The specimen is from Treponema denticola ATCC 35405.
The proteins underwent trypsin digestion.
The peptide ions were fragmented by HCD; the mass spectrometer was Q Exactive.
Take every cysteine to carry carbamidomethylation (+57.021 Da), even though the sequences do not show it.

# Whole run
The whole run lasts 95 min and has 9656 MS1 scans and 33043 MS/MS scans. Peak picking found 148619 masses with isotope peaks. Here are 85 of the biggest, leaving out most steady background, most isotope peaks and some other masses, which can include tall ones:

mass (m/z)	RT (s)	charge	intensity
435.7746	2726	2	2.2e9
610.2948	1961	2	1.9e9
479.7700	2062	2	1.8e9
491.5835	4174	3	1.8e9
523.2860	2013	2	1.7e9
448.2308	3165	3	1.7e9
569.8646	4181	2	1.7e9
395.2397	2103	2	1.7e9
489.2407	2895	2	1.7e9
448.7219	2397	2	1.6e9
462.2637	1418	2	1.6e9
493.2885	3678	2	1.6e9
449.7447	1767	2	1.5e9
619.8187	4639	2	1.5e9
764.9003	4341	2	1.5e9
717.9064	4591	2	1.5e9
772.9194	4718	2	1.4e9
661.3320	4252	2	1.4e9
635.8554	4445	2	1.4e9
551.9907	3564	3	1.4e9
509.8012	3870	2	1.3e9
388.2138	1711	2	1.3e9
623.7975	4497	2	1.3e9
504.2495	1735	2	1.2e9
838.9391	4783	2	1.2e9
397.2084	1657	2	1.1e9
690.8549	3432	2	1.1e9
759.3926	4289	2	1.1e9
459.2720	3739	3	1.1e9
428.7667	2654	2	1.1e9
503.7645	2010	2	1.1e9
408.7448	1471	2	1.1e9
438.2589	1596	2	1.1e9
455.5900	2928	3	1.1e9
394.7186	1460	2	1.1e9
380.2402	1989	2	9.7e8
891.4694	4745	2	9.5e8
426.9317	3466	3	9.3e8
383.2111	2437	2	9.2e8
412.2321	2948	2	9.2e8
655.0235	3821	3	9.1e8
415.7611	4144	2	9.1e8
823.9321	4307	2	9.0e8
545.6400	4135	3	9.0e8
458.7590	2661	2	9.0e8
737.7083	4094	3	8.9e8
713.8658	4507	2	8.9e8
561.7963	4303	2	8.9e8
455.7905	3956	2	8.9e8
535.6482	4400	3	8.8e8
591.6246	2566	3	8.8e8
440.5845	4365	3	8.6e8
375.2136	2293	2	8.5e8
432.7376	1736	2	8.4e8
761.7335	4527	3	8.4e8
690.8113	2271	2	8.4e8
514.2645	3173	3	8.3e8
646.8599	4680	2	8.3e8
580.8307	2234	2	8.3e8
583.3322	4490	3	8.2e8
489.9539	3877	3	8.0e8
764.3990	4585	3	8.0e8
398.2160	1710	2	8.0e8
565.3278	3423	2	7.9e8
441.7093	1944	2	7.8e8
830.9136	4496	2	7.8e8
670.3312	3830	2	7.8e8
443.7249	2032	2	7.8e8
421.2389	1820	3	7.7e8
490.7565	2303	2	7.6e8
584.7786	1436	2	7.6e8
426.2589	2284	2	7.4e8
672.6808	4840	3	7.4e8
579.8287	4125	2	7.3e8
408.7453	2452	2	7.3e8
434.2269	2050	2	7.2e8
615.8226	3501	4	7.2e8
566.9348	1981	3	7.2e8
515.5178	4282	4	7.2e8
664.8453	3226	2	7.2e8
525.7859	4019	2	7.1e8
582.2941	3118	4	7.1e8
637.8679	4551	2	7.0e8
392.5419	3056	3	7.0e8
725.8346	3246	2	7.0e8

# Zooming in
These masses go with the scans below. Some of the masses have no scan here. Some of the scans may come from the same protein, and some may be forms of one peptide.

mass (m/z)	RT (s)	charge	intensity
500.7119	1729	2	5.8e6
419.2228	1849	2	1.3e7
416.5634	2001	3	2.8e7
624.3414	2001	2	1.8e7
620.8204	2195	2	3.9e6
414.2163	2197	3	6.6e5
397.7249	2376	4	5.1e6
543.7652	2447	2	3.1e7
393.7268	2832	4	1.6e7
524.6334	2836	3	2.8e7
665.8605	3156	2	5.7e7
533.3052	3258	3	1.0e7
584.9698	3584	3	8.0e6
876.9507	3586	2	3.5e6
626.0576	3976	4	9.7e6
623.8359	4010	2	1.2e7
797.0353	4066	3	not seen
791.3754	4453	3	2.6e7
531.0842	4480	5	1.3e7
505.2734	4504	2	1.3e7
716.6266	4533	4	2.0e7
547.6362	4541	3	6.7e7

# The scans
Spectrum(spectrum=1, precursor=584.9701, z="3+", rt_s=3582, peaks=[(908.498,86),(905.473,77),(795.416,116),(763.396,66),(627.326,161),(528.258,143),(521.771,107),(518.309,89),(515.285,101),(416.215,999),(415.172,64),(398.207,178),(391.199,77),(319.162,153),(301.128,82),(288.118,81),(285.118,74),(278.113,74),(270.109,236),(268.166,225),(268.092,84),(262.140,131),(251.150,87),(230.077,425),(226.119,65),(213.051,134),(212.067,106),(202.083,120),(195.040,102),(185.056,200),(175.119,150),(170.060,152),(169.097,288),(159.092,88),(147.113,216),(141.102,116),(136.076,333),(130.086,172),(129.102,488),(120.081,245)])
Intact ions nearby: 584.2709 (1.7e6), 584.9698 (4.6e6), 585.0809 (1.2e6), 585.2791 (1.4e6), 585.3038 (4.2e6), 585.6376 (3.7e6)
Fragment assignments:
y1 +K: 147.113
y2 +D: 262.140
y3 +G: 319.162
y4 +P: 416.215
y5 +V: 515.285
y8 +YNI: 905.473
y9²⁺ +H: 521.771
b2 +DN: 230.077
y1-H2O: 129.102
y1-NH3: 130.086
y4-H2O: 398.207
b2-H2O: 212.067
b2-NH3: 213.051
a2: 202.083
internal-PA-CO: 141.102
internal-PA: 169.097
internal-IH: 251.150
internal-PAV: 268.166
internal-PGD: 270.109
internal-YN: 278.113
internal-HY: 301.128
internal-YNI: 391.199
internal-HYN: 415.172
internal-PAVIH: 518.309
internal-IHYN: 528.258
Y immonium: 136.076
Putative peptide: DNTPAVIHYNIVPGDK
How sure: 99%
Not ruled out: none
Source protein: Hydro-lyase, tartrate/fumarate family, alpha subunit (TDE_1520, Q73MI8)

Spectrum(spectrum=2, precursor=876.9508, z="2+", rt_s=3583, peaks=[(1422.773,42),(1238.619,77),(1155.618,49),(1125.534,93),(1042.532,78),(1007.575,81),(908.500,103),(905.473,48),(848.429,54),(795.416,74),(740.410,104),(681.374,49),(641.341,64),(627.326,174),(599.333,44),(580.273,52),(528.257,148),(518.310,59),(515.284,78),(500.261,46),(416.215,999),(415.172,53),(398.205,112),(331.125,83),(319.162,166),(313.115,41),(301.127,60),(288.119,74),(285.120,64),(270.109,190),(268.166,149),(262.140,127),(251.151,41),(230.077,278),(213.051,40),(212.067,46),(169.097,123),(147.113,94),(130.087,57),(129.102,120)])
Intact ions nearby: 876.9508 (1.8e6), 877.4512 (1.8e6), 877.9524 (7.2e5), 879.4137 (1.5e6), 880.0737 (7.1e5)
Same neutral mass as scan 1, at another charge and at about the same time. Recurring here: that scan's b2, y1, y2, y3, y4, y5 and y8.
Fragment assignments:
y1 +K: 147.113
y2 +D: 262.140
y3 +G: 319.162
y4 +P: 416.215
y5 +V: 515.284
y8 +YNI: 905.473
y9 +H: 1042.532
y10 +I: 1155.618
y13 +PAV: 1422.773
b2 +DN: 230.077
b3 +T: 331.125
b8: 848.429
b10 +YN: 1125.534
b11 +I: 1238.619
y1-H2O: 129.102
y1-NH3: 130.087
y4-H2O: 398.205
b2-H2O: 212.067
b2-NH3: 213.051
b3-H2O: 313.115
b6-H2O: 580.273
internal-PA: 169.097
internal-IH: 251.151
internal-PAV: 268.166
internal-PGD: 270.109
internal-HY: 301.127
internal-HYN: 415.172
internal-PAVIH: 518.310
internal-IHYN: 528.257
internal-PAVIHY: 681.374
Putative peptide: DNTPAVIHYNIVPGDK
How sure: 99%
Not ruled out: none
Source protein: Hydro-lyase, tartrate/fumarate family, alpha subunit (TDE_1520, Q73MI8)

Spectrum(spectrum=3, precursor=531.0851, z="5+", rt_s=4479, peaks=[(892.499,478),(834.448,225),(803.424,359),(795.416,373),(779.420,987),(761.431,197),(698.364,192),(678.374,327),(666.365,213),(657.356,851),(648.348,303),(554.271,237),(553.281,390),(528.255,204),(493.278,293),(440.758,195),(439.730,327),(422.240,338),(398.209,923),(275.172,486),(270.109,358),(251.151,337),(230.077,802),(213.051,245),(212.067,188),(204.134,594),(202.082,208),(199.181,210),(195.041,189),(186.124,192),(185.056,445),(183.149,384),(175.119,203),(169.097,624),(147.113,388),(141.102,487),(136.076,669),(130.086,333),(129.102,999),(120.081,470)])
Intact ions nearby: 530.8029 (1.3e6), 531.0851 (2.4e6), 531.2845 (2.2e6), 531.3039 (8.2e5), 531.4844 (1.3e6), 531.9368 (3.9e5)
Fragment assignments:
y1 +K: 147.113
y2 +G: 204.134
y3 +A: 275.172
y4 +F: 422.240
y5 +M: 553.281
y6 +I: 666.365
y7 +H: 803.424
y12²⁺: 657.356
b2 +DN: 230.077
y1-H2O: 129.102
y1-NH3: 130.086
y2-H2O: 186.124
y12-H2O²⁺: 648.348
b2-H2O: 212.067
b2-NH3: 213.051
a2: 202.082
internal-PA-CO: 141.102
internal-PA: 169.097
internal-IH: 251.151
internal-PGD: 270.109
internal-IHYN: 528.255
F immonium: 120.081
Y immonium: 136.076
Putative peptide: DNTPAVIHYNIVPGDKLHIMFAGK selected as M+1
How sure: 90%
Not ruled out: none
Source protein: Hydro-lyase, tartrate/fumarate family, alpha subunit (TDE_1520, Q73MI8)

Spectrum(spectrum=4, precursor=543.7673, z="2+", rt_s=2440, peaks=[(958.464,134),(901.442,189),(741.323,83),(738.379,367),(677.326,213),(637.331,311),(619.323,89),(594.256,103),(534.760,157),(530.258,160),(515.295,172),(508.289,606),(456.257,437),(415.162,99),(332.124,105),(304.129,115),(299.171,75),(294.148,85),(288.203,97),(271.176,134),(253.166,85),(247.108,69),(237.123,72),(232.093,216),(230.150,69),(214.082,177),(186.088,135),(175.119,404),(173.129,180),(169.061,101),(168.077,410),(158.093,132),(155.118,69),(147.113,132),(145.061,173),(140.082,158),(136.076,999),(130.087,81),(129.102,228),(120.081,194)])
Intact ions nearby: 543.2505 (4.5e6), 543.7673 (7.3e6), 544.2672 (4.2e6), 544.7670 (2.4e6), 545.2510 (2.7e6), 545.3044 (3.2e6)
Fragment assignments:
y1 +R: 175.119
y2 +L: 288.203
y4 +GY: 508.289
y5 +E: 637.331
y6 +T: 738.379
y7 +Y: 901.442
y8 +G: 958.464
b2 +QG: 186.088
y2-NH3: 271.176
y5-H2O: 619.323
b2-H2O: 168.077
b2-NH3: 169.061
b3-NH3: 332.124
a2: 158.093
precursor-H2O²⁺: 534.760
Y immonium: 136.076
Putative peptide: QGYTEGYLR
How sure: 99%
Not ruled out: none
Source protein: Hydro-lyase, tartrate/fumarate family, alpha subunit (TDE_1520, Q73MI8)

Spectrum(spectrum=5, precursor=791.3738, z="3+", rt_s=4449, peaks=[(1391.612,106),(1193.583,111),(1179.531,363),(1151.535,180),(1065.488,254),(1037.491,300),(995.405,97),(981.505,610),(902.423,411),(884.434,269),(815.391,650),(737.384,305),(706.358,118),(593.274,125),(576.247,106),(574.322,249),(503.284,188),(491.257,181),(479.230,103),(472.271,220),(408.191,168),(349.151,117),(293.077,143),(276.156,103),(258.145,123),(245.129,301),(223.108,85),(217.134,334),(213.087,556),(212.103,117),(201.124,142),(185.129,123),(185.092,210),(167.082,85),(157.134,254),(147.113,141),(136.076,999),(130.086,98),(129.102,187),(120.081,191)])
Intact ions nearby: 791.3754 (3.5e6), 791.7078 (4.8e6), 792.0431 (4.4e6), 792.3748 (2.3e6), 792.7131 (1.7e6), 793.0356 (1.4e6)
Fragment assignments:
y1 +K: 147.113
y2 +E: 276.156
y4 +NL: 503.284
y5 +A: 574.322
y6 +Y: 737.384
y8 +PF: 981.505
y8²⁺: 491.257
y10 +PD: 1193.583
b2 +AL: 185.129
b4 +MR: 472.271
b7 +PMD: 815.391
b8 +S: 902.423
b9 +Y: 1065.488
b10 +N: 1179.531
b12 +PD: 1391.612
y1-H2O: 129.102
y1-NH3: 130.086
y2-H2O: 258.145
a2: 157.134
a9: 1037.491
a10: 1151.535
internal-PD-CO: 185.092
internal-NP: 212.103
internal-PD: 213.087
internal-PF-CO: 217.134
internal-PF: 245.129
internal-YAN: 349.151
internal-PFY: 408.191
internal-PFYA: 479.230
internal-PFYAN: 593.274
internal-PFYANL: 706.358
F immonium: 120.081
Y immonium: 136.076
Putative peptide: ALMRPMDSYNPDPFYANLEK
How sure: 99%
Not ruled out: none
Source protein: Hydro-lyase, tartrate/fumarate family, alpha subunit (TDE_1520, Q73MI8)

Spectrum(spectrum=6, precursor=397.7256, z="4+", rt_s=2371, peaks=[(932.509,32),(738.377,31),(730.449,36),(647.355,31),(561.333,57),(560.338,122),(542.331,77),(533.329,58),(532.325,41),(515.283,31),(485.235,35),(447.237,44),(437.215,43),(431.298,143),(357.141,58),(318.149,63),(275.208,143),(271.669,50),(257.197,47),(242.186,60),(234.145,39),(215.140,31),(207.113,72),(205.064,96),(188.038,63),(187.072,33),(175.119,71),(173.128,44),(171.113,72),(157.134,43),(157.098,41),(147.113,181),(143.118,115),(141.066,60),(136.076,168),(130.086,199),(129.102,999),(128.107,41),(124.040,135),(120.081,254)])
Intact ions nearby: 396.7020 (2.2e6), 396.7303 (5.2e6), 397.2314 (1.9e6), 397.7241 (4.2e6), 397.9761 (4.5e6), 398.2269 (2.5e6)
Fragment assignments:
y1 +K: 147.113
y2 +K: 275.208
y4 +GV: 431.298
y5 +E: 560.338
y7 +GL: 730.449
y9 +SD: 932.509
y10²⁺ +P: 515.283
b2 +LG: 171.113
b3 +M(ox): 318.149
y1-H2O: 129.102
y1-NH3: 130.086
y2-H2O: 257.197
y5-H2O: 542.331
y5-H2O²⁺: 271.669
a2: 143.118
internal-PSDG: 357.141
Putative peptide: LGM(ox)LKPSDGLEGVKK
How sure: 99%
Not ruled out: none
Source protein: Hydro-lyase, tartrate/fumarate family, alpha subunit (TDE_1520, Q73MI8)

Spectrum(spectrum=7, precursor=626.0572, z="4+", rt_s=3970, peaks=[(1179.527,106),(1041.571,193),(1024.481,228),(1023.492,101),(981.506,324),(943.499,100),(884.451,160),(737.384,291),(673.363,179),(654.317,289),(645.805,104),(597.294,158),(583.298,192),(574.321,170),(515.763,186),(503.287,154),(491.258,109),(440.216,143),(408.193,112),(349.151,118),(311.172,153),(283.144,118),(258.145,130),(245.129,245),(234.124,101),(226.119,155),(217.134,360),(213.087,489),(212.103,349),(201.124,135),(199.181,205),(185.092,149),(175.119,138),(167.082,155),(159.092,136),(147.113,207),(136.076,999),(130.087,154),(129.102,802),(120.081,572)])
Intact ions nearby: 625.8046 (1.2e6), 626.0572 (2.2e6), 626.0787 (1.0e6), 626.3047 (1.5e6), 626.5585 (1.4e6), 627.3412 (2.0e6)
Fragment assignments:
y1 +K: 147.113
y4 +NLE: 503.287
y5 +A: 574.321
y6 +Y: 737.384
y7 +F: 884.451
y8 +P: 981.506
y8²⁺: 491.258
b9²⁺: 515.763
b10²⁺ +Y: 597.294
b11²⁺ +N: 654.317
y1-H2O: 129.102
y1-NH3: 130.087
y2-H2O: 258.145
b11-NH3²⁺: 645.805
internal-PD-CO: 185.092
internal-NP: 212.103
internal-PD: 213.087
internal-PF-CO: 217.134
internal-PF: 245.129
internal-YAN: 349.151
internal-PFY: 408.193
F immonium: 120.081
Y immonium: 136.076
Putative peptide: KALMRPMDSYNPDPFYANLEK selected as M+1
How sure: 99%
Not ruled out: none
Source protein: Hydro-lyase, tartrate/fumarate family, alpha subunit (TDE_1520, Q73MI8)

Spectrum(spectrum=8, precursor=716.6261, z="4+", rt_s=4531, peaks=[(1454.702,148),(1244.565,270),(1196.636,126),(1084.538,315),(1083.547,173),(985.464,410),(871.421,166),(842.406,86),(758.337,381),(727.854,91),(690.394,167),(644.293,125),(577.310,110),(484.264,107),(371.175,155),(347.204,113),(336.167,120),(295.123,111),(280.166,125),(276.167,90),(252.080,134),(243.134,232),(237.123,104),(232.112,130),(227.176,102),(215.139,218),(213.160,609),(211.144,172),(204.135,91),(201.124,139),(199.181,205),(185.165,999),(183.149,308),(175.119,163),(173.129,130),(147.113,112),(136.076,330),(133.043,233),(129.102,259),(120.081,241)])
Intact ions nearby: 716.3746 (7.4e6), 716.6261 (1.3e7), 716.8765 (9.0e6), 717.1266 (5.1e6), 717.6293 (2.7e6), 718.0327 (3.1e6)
Fragment assignments:
y1 +R: 175.119
y2 +T: 276.167
y3 +A: 347.204
y4 +H: 484.264
y5 +C: 644.293
y6 +N: 758.337
y7 +I: 871.421
y8 +N: 985.464
y9 +V: 1084.538
y10 +C: 1244.565
y12 +PI: 1454.702
y12²⁺: 727.854
b2 +VL: 213.160
a2: 185.165
internal-LP-CO: 183.149
internal-LI-CO: 199.181
internal-LP: 211.144
internal-IE-CO: 215.139
internal-LI: 227.176
internal-IE: 243.134
internal-PTH: 336.167
internal-PIC: 371.175
internal-PTHIAG: 577.310
C(cam) immonium: 133.043
Y immonium: 136.076
Putative peptide: VLIETYPTHIAGLPICVNINCHATR selected as M+1
How sure: 99%
Not ruled out: none
Source protein: Hydro-lyase, tartrate/fumarate family, alpha subunit (TDE_1520, Q73MI8)

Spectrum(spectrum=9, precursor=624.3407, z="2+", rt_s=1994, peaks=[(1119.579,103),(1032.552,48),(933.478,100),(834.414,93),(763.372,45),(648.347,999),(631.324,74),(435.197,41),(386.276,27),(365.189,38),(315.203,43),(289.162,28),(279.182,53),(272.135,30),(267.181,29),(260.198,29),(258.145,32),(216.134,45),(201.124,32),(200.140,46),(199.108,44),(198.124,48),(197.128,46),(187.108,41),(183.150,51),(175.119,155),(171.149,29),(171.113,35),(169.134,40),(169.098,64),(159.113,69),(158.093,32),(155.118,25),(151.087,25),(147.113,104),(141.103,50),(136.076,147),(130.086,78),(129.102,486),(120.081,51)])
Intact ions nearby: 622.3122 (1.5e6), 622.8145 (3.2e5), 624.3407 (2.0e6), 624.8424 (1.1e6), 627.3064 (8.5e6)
Fragment assignments:
y1 +R: 175.119
y2 +N: 289.162
y5 +PVY: 648.347
y6 +D: 763.372
y7 +A: 834.414
y8 +V: 933.478
y9 +V: 1032.552
y10 +S: 1119.579
b2 +KS: 216.134
b3 +V: 315.203
y1-NH3: 158.093
y2-NH3: 272.135
y3-NH3: 435.197
y5-NH3: 631.324
b2-H2O: 198.124
b2-NH3: 199.108
internal-SV-CO: 159.113
internal-SV-H2O: 169.098
internal-PV-CO: 169.134
internal-VA: 171.113
internal-SV: 187.108
internal-PV: 197.128
Y immonium: 136.076
Putative peptide: KSVVADPVYNR
How sure: 99%
Not ruled out: none
Source protein: Hydro-lyase, tartrate/fumarate family, alpha subunit (TDE_1520, Q73MI8)

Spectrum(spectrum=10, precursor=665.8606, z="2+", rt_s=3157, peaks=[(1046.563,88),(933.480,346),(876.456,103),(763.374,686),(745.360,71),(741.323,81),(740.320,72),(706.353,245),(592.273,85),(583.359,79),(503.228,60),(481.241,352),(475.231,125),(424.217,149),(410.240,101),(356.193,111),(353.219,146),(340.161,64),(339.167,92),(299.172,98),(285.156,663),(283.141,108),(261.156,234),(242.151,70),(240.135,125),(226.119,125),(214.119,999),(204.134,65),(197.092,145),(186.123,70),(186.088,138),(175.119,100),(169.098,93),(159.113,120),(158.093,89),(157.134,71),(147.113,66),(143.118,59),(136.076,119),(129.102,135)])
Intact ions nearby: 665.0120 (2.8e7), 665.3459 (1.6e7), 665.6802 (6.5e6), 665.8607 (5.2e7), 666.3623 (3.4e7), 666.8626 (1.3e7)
Fragment assignments:
y1 +K: 147.113
y2 +G: 204.134
y3 +G: 261.156
y4 +Y: 424.217
y5 +G: 481.241
y7 +PQ: 706.353
y8 +G: 763.374
y9 +I: 876.456
y10 +G: 933.480
y11 +L: 1046.563
b2 +VN: 214.119
b3 +A: 285.156
y1-H2O: 129.102
y6-NH3: 592.273
b2-NH3: 197.092
a2: 186.123
internal-NA-CO: 158.093
internal-NA: 186.088
internal-PQ: 226.119
internal-ALG: 242.151
internal-GPQ: 283.141
internal-NAL: 299.172
internal-GPQG: 340.161
internal-NALG: 356.193
internal-PQGYG: 503.228
Y immonium: 136.076
Putative peptide: VNALGIGPQGYGGK
How sure: 99%
Not ruled out: none
Source protein: Hydro-lyase, tartrate/fumarate family, alpha subunit (TDE_1520, Q73MI8)

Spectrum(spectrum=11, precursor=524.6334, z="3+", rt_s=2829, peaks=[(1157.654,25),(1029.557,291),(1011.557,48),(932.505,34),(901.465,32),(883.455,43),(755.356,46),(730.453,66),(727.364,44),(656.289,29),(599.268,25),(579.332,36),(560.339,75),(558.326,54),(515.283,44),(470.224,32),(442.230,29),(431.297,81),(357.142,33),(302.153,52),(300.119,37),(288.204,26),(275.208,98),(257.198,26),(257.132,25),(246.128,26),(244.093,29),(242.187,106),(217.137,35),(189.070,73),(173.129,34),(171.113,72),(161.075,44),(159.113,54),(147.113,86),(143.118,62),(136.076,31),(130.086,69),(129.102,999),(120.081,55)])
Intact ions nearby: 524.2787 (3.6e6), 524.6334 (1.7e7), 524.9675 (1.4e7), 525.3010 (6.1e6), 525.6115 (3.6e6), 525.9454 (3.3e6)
Against scan 6, this peptide measures about 15.99 Da lighter. Recurring here: that scan's b2, y1, y2, y4, y5, y7, y9 and y10²⁺. Moved by the same mass: scan 6's b3 to 302.153.
Fragment assignments:
y1 +K: 147.113
y2 +K: 275.208
y4 +GV: 431.297
y5 +E: 560.339
y7 +GL: 730.453
y9 +SD: 932.505
y10 +P: 1029.557
y10²⁺: 515.283
y11 +K: 1157.654
y11²⁺: 579.332
b2 +LG: 171.113
b3 +M: 302.153
y1-H2O: 129.102
y1-NH3: 130.086
y2-H2O: 257.198
a2: 143.118
internal-PSD: 300.119
internal-PSDG: 357.142
internal-PSDGL: 470.224
internal-PSDGLE: 599.268
Putative peptide: LGMLKPSDGLEGVKK
How sure: 99%
Not ruled out: none
Source protein: Hydro-lyase, tartrate/fumarate family, alpha subunit (TDE_1520, Q73MI8)

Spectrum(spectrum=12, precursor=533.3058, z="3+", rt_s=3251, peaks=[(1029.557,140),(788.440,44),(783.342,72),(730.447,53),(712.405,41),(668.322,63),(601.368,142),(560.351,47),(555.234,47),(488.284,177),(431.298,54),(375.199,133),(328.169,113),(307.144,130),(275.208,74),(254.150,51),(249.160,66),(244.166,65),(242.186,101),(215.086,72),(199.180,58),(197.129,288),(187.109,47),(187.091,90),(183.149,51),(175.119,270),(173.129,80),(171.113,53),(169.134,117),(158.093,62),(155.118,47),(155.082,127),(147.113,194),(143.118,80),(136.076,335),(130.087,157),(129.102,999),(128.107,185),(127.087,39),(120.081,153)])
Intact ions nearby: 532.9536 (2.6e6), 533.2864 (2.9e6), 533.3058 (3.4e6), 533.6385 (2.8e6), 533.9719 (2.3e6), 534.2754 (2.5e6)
Compared with scan 11, this peptide measures about 26.02 Da heavier. Recurring here: that scan's y1, y2, y4, y7 and y10. Moved by the same mass: that scan's b2 to 197.129, b3 to 328.169.
Fragment assignments:
y1 +K: 147.113
y2 +K: 275.208
y4 +GV: 431.298
y7 +GLE: 730.447
y10 +PSD: 1029.557
b2 +(+26)-LG: 197.129
b3 +M: 328.169
y1-H2O: 129.102
y1-NH3: 130.087
a2: 169.134
Putative peptide: (+26)-LGMLKPSDGLEGVKK
How sure: 85%
Not ruled out: none
Source protein: Hydro-lyase, tartrate/fumarate family, alpha subunit (TDE_1520, Q73MI8)

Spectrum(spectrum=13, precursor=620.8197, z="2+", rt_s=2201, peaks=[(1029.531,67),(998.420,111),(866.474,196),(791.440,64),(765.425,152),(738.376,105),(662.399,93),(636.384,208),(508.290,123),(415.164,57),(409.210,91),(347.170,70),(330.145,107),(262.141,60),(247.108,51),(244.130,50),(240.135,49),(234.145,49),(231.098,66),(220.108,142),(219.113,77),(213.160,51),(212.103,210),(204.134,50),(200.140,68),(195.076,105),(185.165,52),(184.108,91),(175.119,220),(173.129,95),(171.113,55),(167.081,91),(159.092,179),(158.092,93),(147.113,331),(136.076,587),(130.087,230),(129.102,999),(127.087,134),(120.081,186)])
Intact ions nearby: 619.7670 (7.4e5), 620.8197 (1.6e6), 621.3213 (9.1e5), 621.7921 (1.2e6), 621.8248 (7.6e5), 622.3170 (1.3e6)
Fragment assignments:
y1 +K: 147.113
y5: 636.384
y6 +E: 765.425
y7 +T: 866.474
y8 +Y: 1029.531
b2 +(+26)-QG: 212.103
y1-H2O: 129.102
y1-NH3: 130.087
b2-NH3: 195.076
a1: 127.087
a2: 184.108
a3: 347.170
internal-TE: 231.098
Y immonium: 136.076
Putative peptide: (+26)-QGYTEGYLRK
How sure: 85%
Not ruled out: none
Source protein: Hydro-lyase, tartrate/fumarate family, alpha subunit (TDE_1520, Q73MI8)

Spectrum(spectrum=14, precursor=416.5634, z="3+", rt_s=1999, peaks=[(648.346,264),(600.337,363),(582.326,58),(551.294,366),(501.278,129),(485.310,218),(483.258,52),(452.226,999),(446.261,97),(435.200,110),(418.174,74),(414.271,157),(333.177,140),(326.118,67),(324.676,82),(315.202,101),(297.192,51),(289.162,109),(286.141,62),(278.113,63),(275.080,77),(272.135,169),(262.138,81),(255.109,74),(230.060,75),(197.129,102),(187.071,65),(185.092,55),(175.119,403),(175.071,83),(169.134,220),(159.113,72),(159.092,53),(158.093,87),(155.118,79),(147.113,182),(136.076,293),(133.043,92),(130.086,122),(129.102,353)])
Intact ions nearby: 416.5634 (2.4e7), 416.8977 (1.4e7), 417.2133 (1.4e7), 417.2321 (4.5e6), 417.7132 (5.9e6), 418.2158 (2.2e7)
The same neutral mass as scan 9, at another charge and at about the same time. The peaks in common include scan 9's b3, y1, y2 and y5.
Fragment assignments:
y1 +R: 175.119
y2 +N: 289.162
y3 +Y: 452.226
y4 +V: 551.294
y5 +P: 648.346
y5²⁺: 324.676
b3 +KSV: 315.202
b4 +V: 414.271
b5 +A: 485.310
b6 +D: 600.337
y1-NH3: 158.093
y2-NH3: 272.135
y3-NH3: 435.200
b3-H2O: 297.192
b6-H2O: 582.326
internal-PV-CO: 169.134
internal-AD: 187.071
internal-PV: 197.129
internal-YN: 278.113
internal-VAD: 286.141
Y immonium: 136.076
Putative peptide: KSVVADPVYNR
How sure: 99%
Not ruled out: none
Source protein: Hydro-lyase, tartrate/fumarate family, alpha subunit (TDE_1520, Q73MI8)

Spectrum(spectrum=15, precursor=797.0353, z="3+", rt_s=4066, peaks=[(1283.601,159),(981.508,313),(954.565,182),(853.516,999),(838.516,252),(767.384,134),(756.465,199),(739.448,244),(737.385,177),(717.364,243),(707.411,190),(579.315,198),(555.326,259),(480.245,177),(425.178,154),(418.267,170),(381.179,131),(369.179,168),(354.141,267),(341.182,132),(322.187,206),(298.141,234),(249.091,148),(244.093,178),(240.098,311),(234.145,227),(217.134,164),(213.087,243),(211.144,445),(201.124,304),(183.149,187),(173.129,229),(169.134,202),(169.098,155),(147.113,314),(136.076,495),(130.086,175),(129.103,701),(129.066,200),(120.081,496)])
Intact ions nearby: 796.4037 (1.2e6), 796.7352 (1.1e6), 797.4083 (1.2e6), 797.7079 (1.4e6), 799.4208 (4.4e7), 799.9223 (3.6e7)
Relative to scan 5, this peptide measures about 16.98 Da heavier. Shared peaks include that scan's y1, y6 and y8.
Fragment assignments:
y1 +K: 147.113
y6: 737.385
y8 +PF: 981.508
y1-H2O: 129.103
y1-NH3: 130.086
b7-CH4SO: 767.384
F immonium: 120.081
Y immonium: 136.076
Putative peptide: ALM(ox)RPMDSYN(deam)PDPFYANLEK
How sure: 50%
Not ruled out: none
Source protein: Hydro-lyase, tartrate/fumarate family, alpha subunit (TDE_1520, Q73MI8), if the peptide is right

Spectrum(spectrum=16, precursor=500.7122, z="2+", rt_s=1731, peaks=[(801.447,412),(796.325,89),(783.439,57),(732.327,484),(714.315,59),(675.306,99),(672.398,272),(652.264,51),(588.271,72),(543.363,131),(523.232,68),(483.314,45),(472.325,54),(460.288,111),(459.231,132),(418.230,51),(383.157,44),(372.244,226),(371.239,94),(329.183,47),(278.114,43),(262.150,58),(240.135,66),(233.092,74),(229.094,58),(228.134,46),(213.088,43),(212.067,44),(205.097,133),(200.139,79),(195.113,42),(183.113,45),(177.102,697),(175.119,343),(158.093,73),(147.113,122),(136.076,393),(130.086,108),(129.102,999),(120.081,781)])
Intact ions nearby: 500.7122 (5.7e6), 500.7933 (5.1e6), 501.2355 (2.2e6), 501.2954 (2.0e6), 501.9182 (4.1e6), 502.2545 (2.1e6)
Fragment assignments:
y1 +R: 175.119
y2 +S: 262.150
y4 +NM(ox): 523.232
y5 +E: 652.264
y7 +GS: 796.325
b2 +GF: 205.097
y1-NH3: 158.093
y4-CH4SO: 459.231
y5-CH4SO: 588.271
y6-CH4SO: 675.306
y7-CH4SO: 732.327
a2: 177.102
F immonium: 120.081
Putative peptide: GFGSENM(ox)SR
How sure: 99%
Not ruled out: none
Source protein: Hydro-lyase, tartrate/fumarate family, alpha subunit (TDE_1520, Q73MI8)

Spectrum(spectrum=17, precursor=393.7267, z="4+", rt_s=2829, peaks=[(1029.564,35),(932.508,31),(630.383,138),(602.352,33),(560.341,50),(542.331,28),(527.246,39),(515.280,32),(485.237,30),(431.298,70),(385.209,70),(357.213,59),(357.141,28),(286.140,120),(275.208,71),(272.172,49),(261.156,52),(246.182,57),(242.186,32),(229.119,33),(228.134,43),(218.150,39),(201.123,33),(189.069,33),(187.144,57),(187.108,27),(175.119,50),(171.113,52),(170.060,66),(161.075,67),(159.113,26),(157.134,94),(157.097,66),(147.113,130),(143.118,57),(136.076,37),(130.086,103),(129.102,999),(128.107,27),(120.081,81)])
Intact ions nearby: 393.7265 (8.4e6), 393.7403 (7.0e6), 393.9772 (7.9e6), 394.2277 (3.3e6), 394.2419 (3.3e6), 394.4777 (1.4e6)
The same neutral mass as scan 11, in a different charge state and at about the same time. Shared peaks include that scan's b2, y1, y2, y4, y5, y9, y10 and y10²⁺.
Fragment assignments:
y1 +K: 147.113
y2 +K: 275.208
y4 +GV: 431.298
y5 +E: 560.341
y9: 932.508
y10 +P: 1029.564
y10²⁺: 515.280
b2 +LG: 171.113
b5²⁺ +MLK: 272.172
y1-H2O: 129.102
y1-NH3: 130.086
y5-H2O: 542.331
y7-NH3²⁺: 357.213
a2: 143.118
internal-DGL: 286.140
internal-PSDG: 357.141
Putative peptide: LGMLKPSDGLEGVKK
How sure: 99%
Not ruled out: none
Source protein: Hydro-lyase, tartrate/fumarate family, alpha subunit (TDE_1520, Q73MI8)

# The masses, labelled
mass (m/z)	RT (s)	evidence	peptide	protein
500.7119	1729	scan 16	GFGSENM(ox)SR	Hydro-lyase, tartrate/fumarate family, alpha subunit (Q73MI8)
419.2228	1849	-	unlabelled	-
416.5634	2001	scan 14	KSVVADPVYNR	Hydro-lyase, tartrate/fumarate family, alpha subunit (Q73MI8)
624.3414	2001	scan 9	KSVVADPVYNR	Hydro-lyase, tartrate/fumarate family, alpha subunit (Q73MI8)
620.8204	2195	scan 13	(+26)-QGYTEGYLRK	Hydro-lyase, tartrate/fumarate family, alpha subunit (Q73MI8)
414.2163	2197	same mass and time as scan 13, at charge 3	(+26)-QGYTEGYLRK	Hydro-lyase, tartrate/fumarate family, alpha subunit (Q73MI8)
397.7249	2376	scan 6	LGM(ox)LKPSDGLEGVKK	Hydro-lyase, tartrate/fumarate family, alpha subunit (Q73MI8)
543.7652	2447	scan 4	QGYTEGYLR	Hydro-lyase, tartrate/fumarate family, alpha subunit (Q73MI8)
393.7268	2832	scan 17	LGMLKPSDGLEGVKK	Hydro-lyase, tartrate/fumarate family, alpha subunit (Q73MI8)
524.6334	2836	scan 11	LGMLKPSDGLEGVKK	Hydro-lyase, tartrate/fumarate family, alpha subunit (Q73MI8)
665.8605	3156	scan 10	VNALGIGPQGYGGK	Hydro-lyase, tartrate/fumarate family, alpha subunit (Q73MI8)
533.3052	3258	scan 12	(+26)-LGMLKPSDGLEGVKK	Hydro-lyase, tartrate/fumarate family, alpha subunit (Q73MI8)
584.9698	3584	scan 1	DNTPAVIHYNIVPGDK	Hydro-lyase, tartrate/fumarate family, alpha subunit (Q73MI8)
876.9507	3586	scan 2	DNTPAVIHYNIVPGDK	Hydro-lyase, tartrate/fumarate family, alpha subunit (Q73MI8)
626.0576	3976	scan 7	KALMRPMDSYNPDPFYANLEK selected as M+1	Hydro-lyase, tartrate/fumarate family, alpha subunit (Q73MI8)
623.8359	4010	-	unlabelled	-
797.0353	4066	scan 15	ALM(ox)RPMDSYN(deam)PDPFYANLEK (uncertain)	Hydro-lyase, tartrate/fumarate family, alpha subunit (Q73MI8), if the peptide is right
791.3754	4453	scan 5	ALMRPMDSYNPDPFYANLEK	Hydro-lyase, tartrate/fumarate family, alpha subunit (Q73MI8)
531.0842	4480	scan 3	DNTPAVIHYNIVPGDKLHIMFAGK selected as M+1	Hydro-lyase, tartrate/fumarate family, alpha subunit (Q73MI8)
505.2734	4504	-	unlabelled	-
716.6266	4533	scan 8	VLIETYPTHIAGLPICVNINCHATR selected as M+1	Hydro-lyase, tartrate/fumarate family, alpha subunit (Q73MI8)
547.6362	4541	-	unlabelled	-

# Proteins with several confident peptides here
- Scans 1, 2, 3, 4, 5, 6, 7, 8, 9, 10, 11, 12, 13, 14, 16 and 17: 11 peptides of Hydro-lyase, tartrate/fumarate family, alpha subunit (TDE_1520, Q73MI8). These scans cover residues 99-118, 123-170, 206-226, 232-245 and 251-275 of its 281 residues. Scan 15 may belong here too.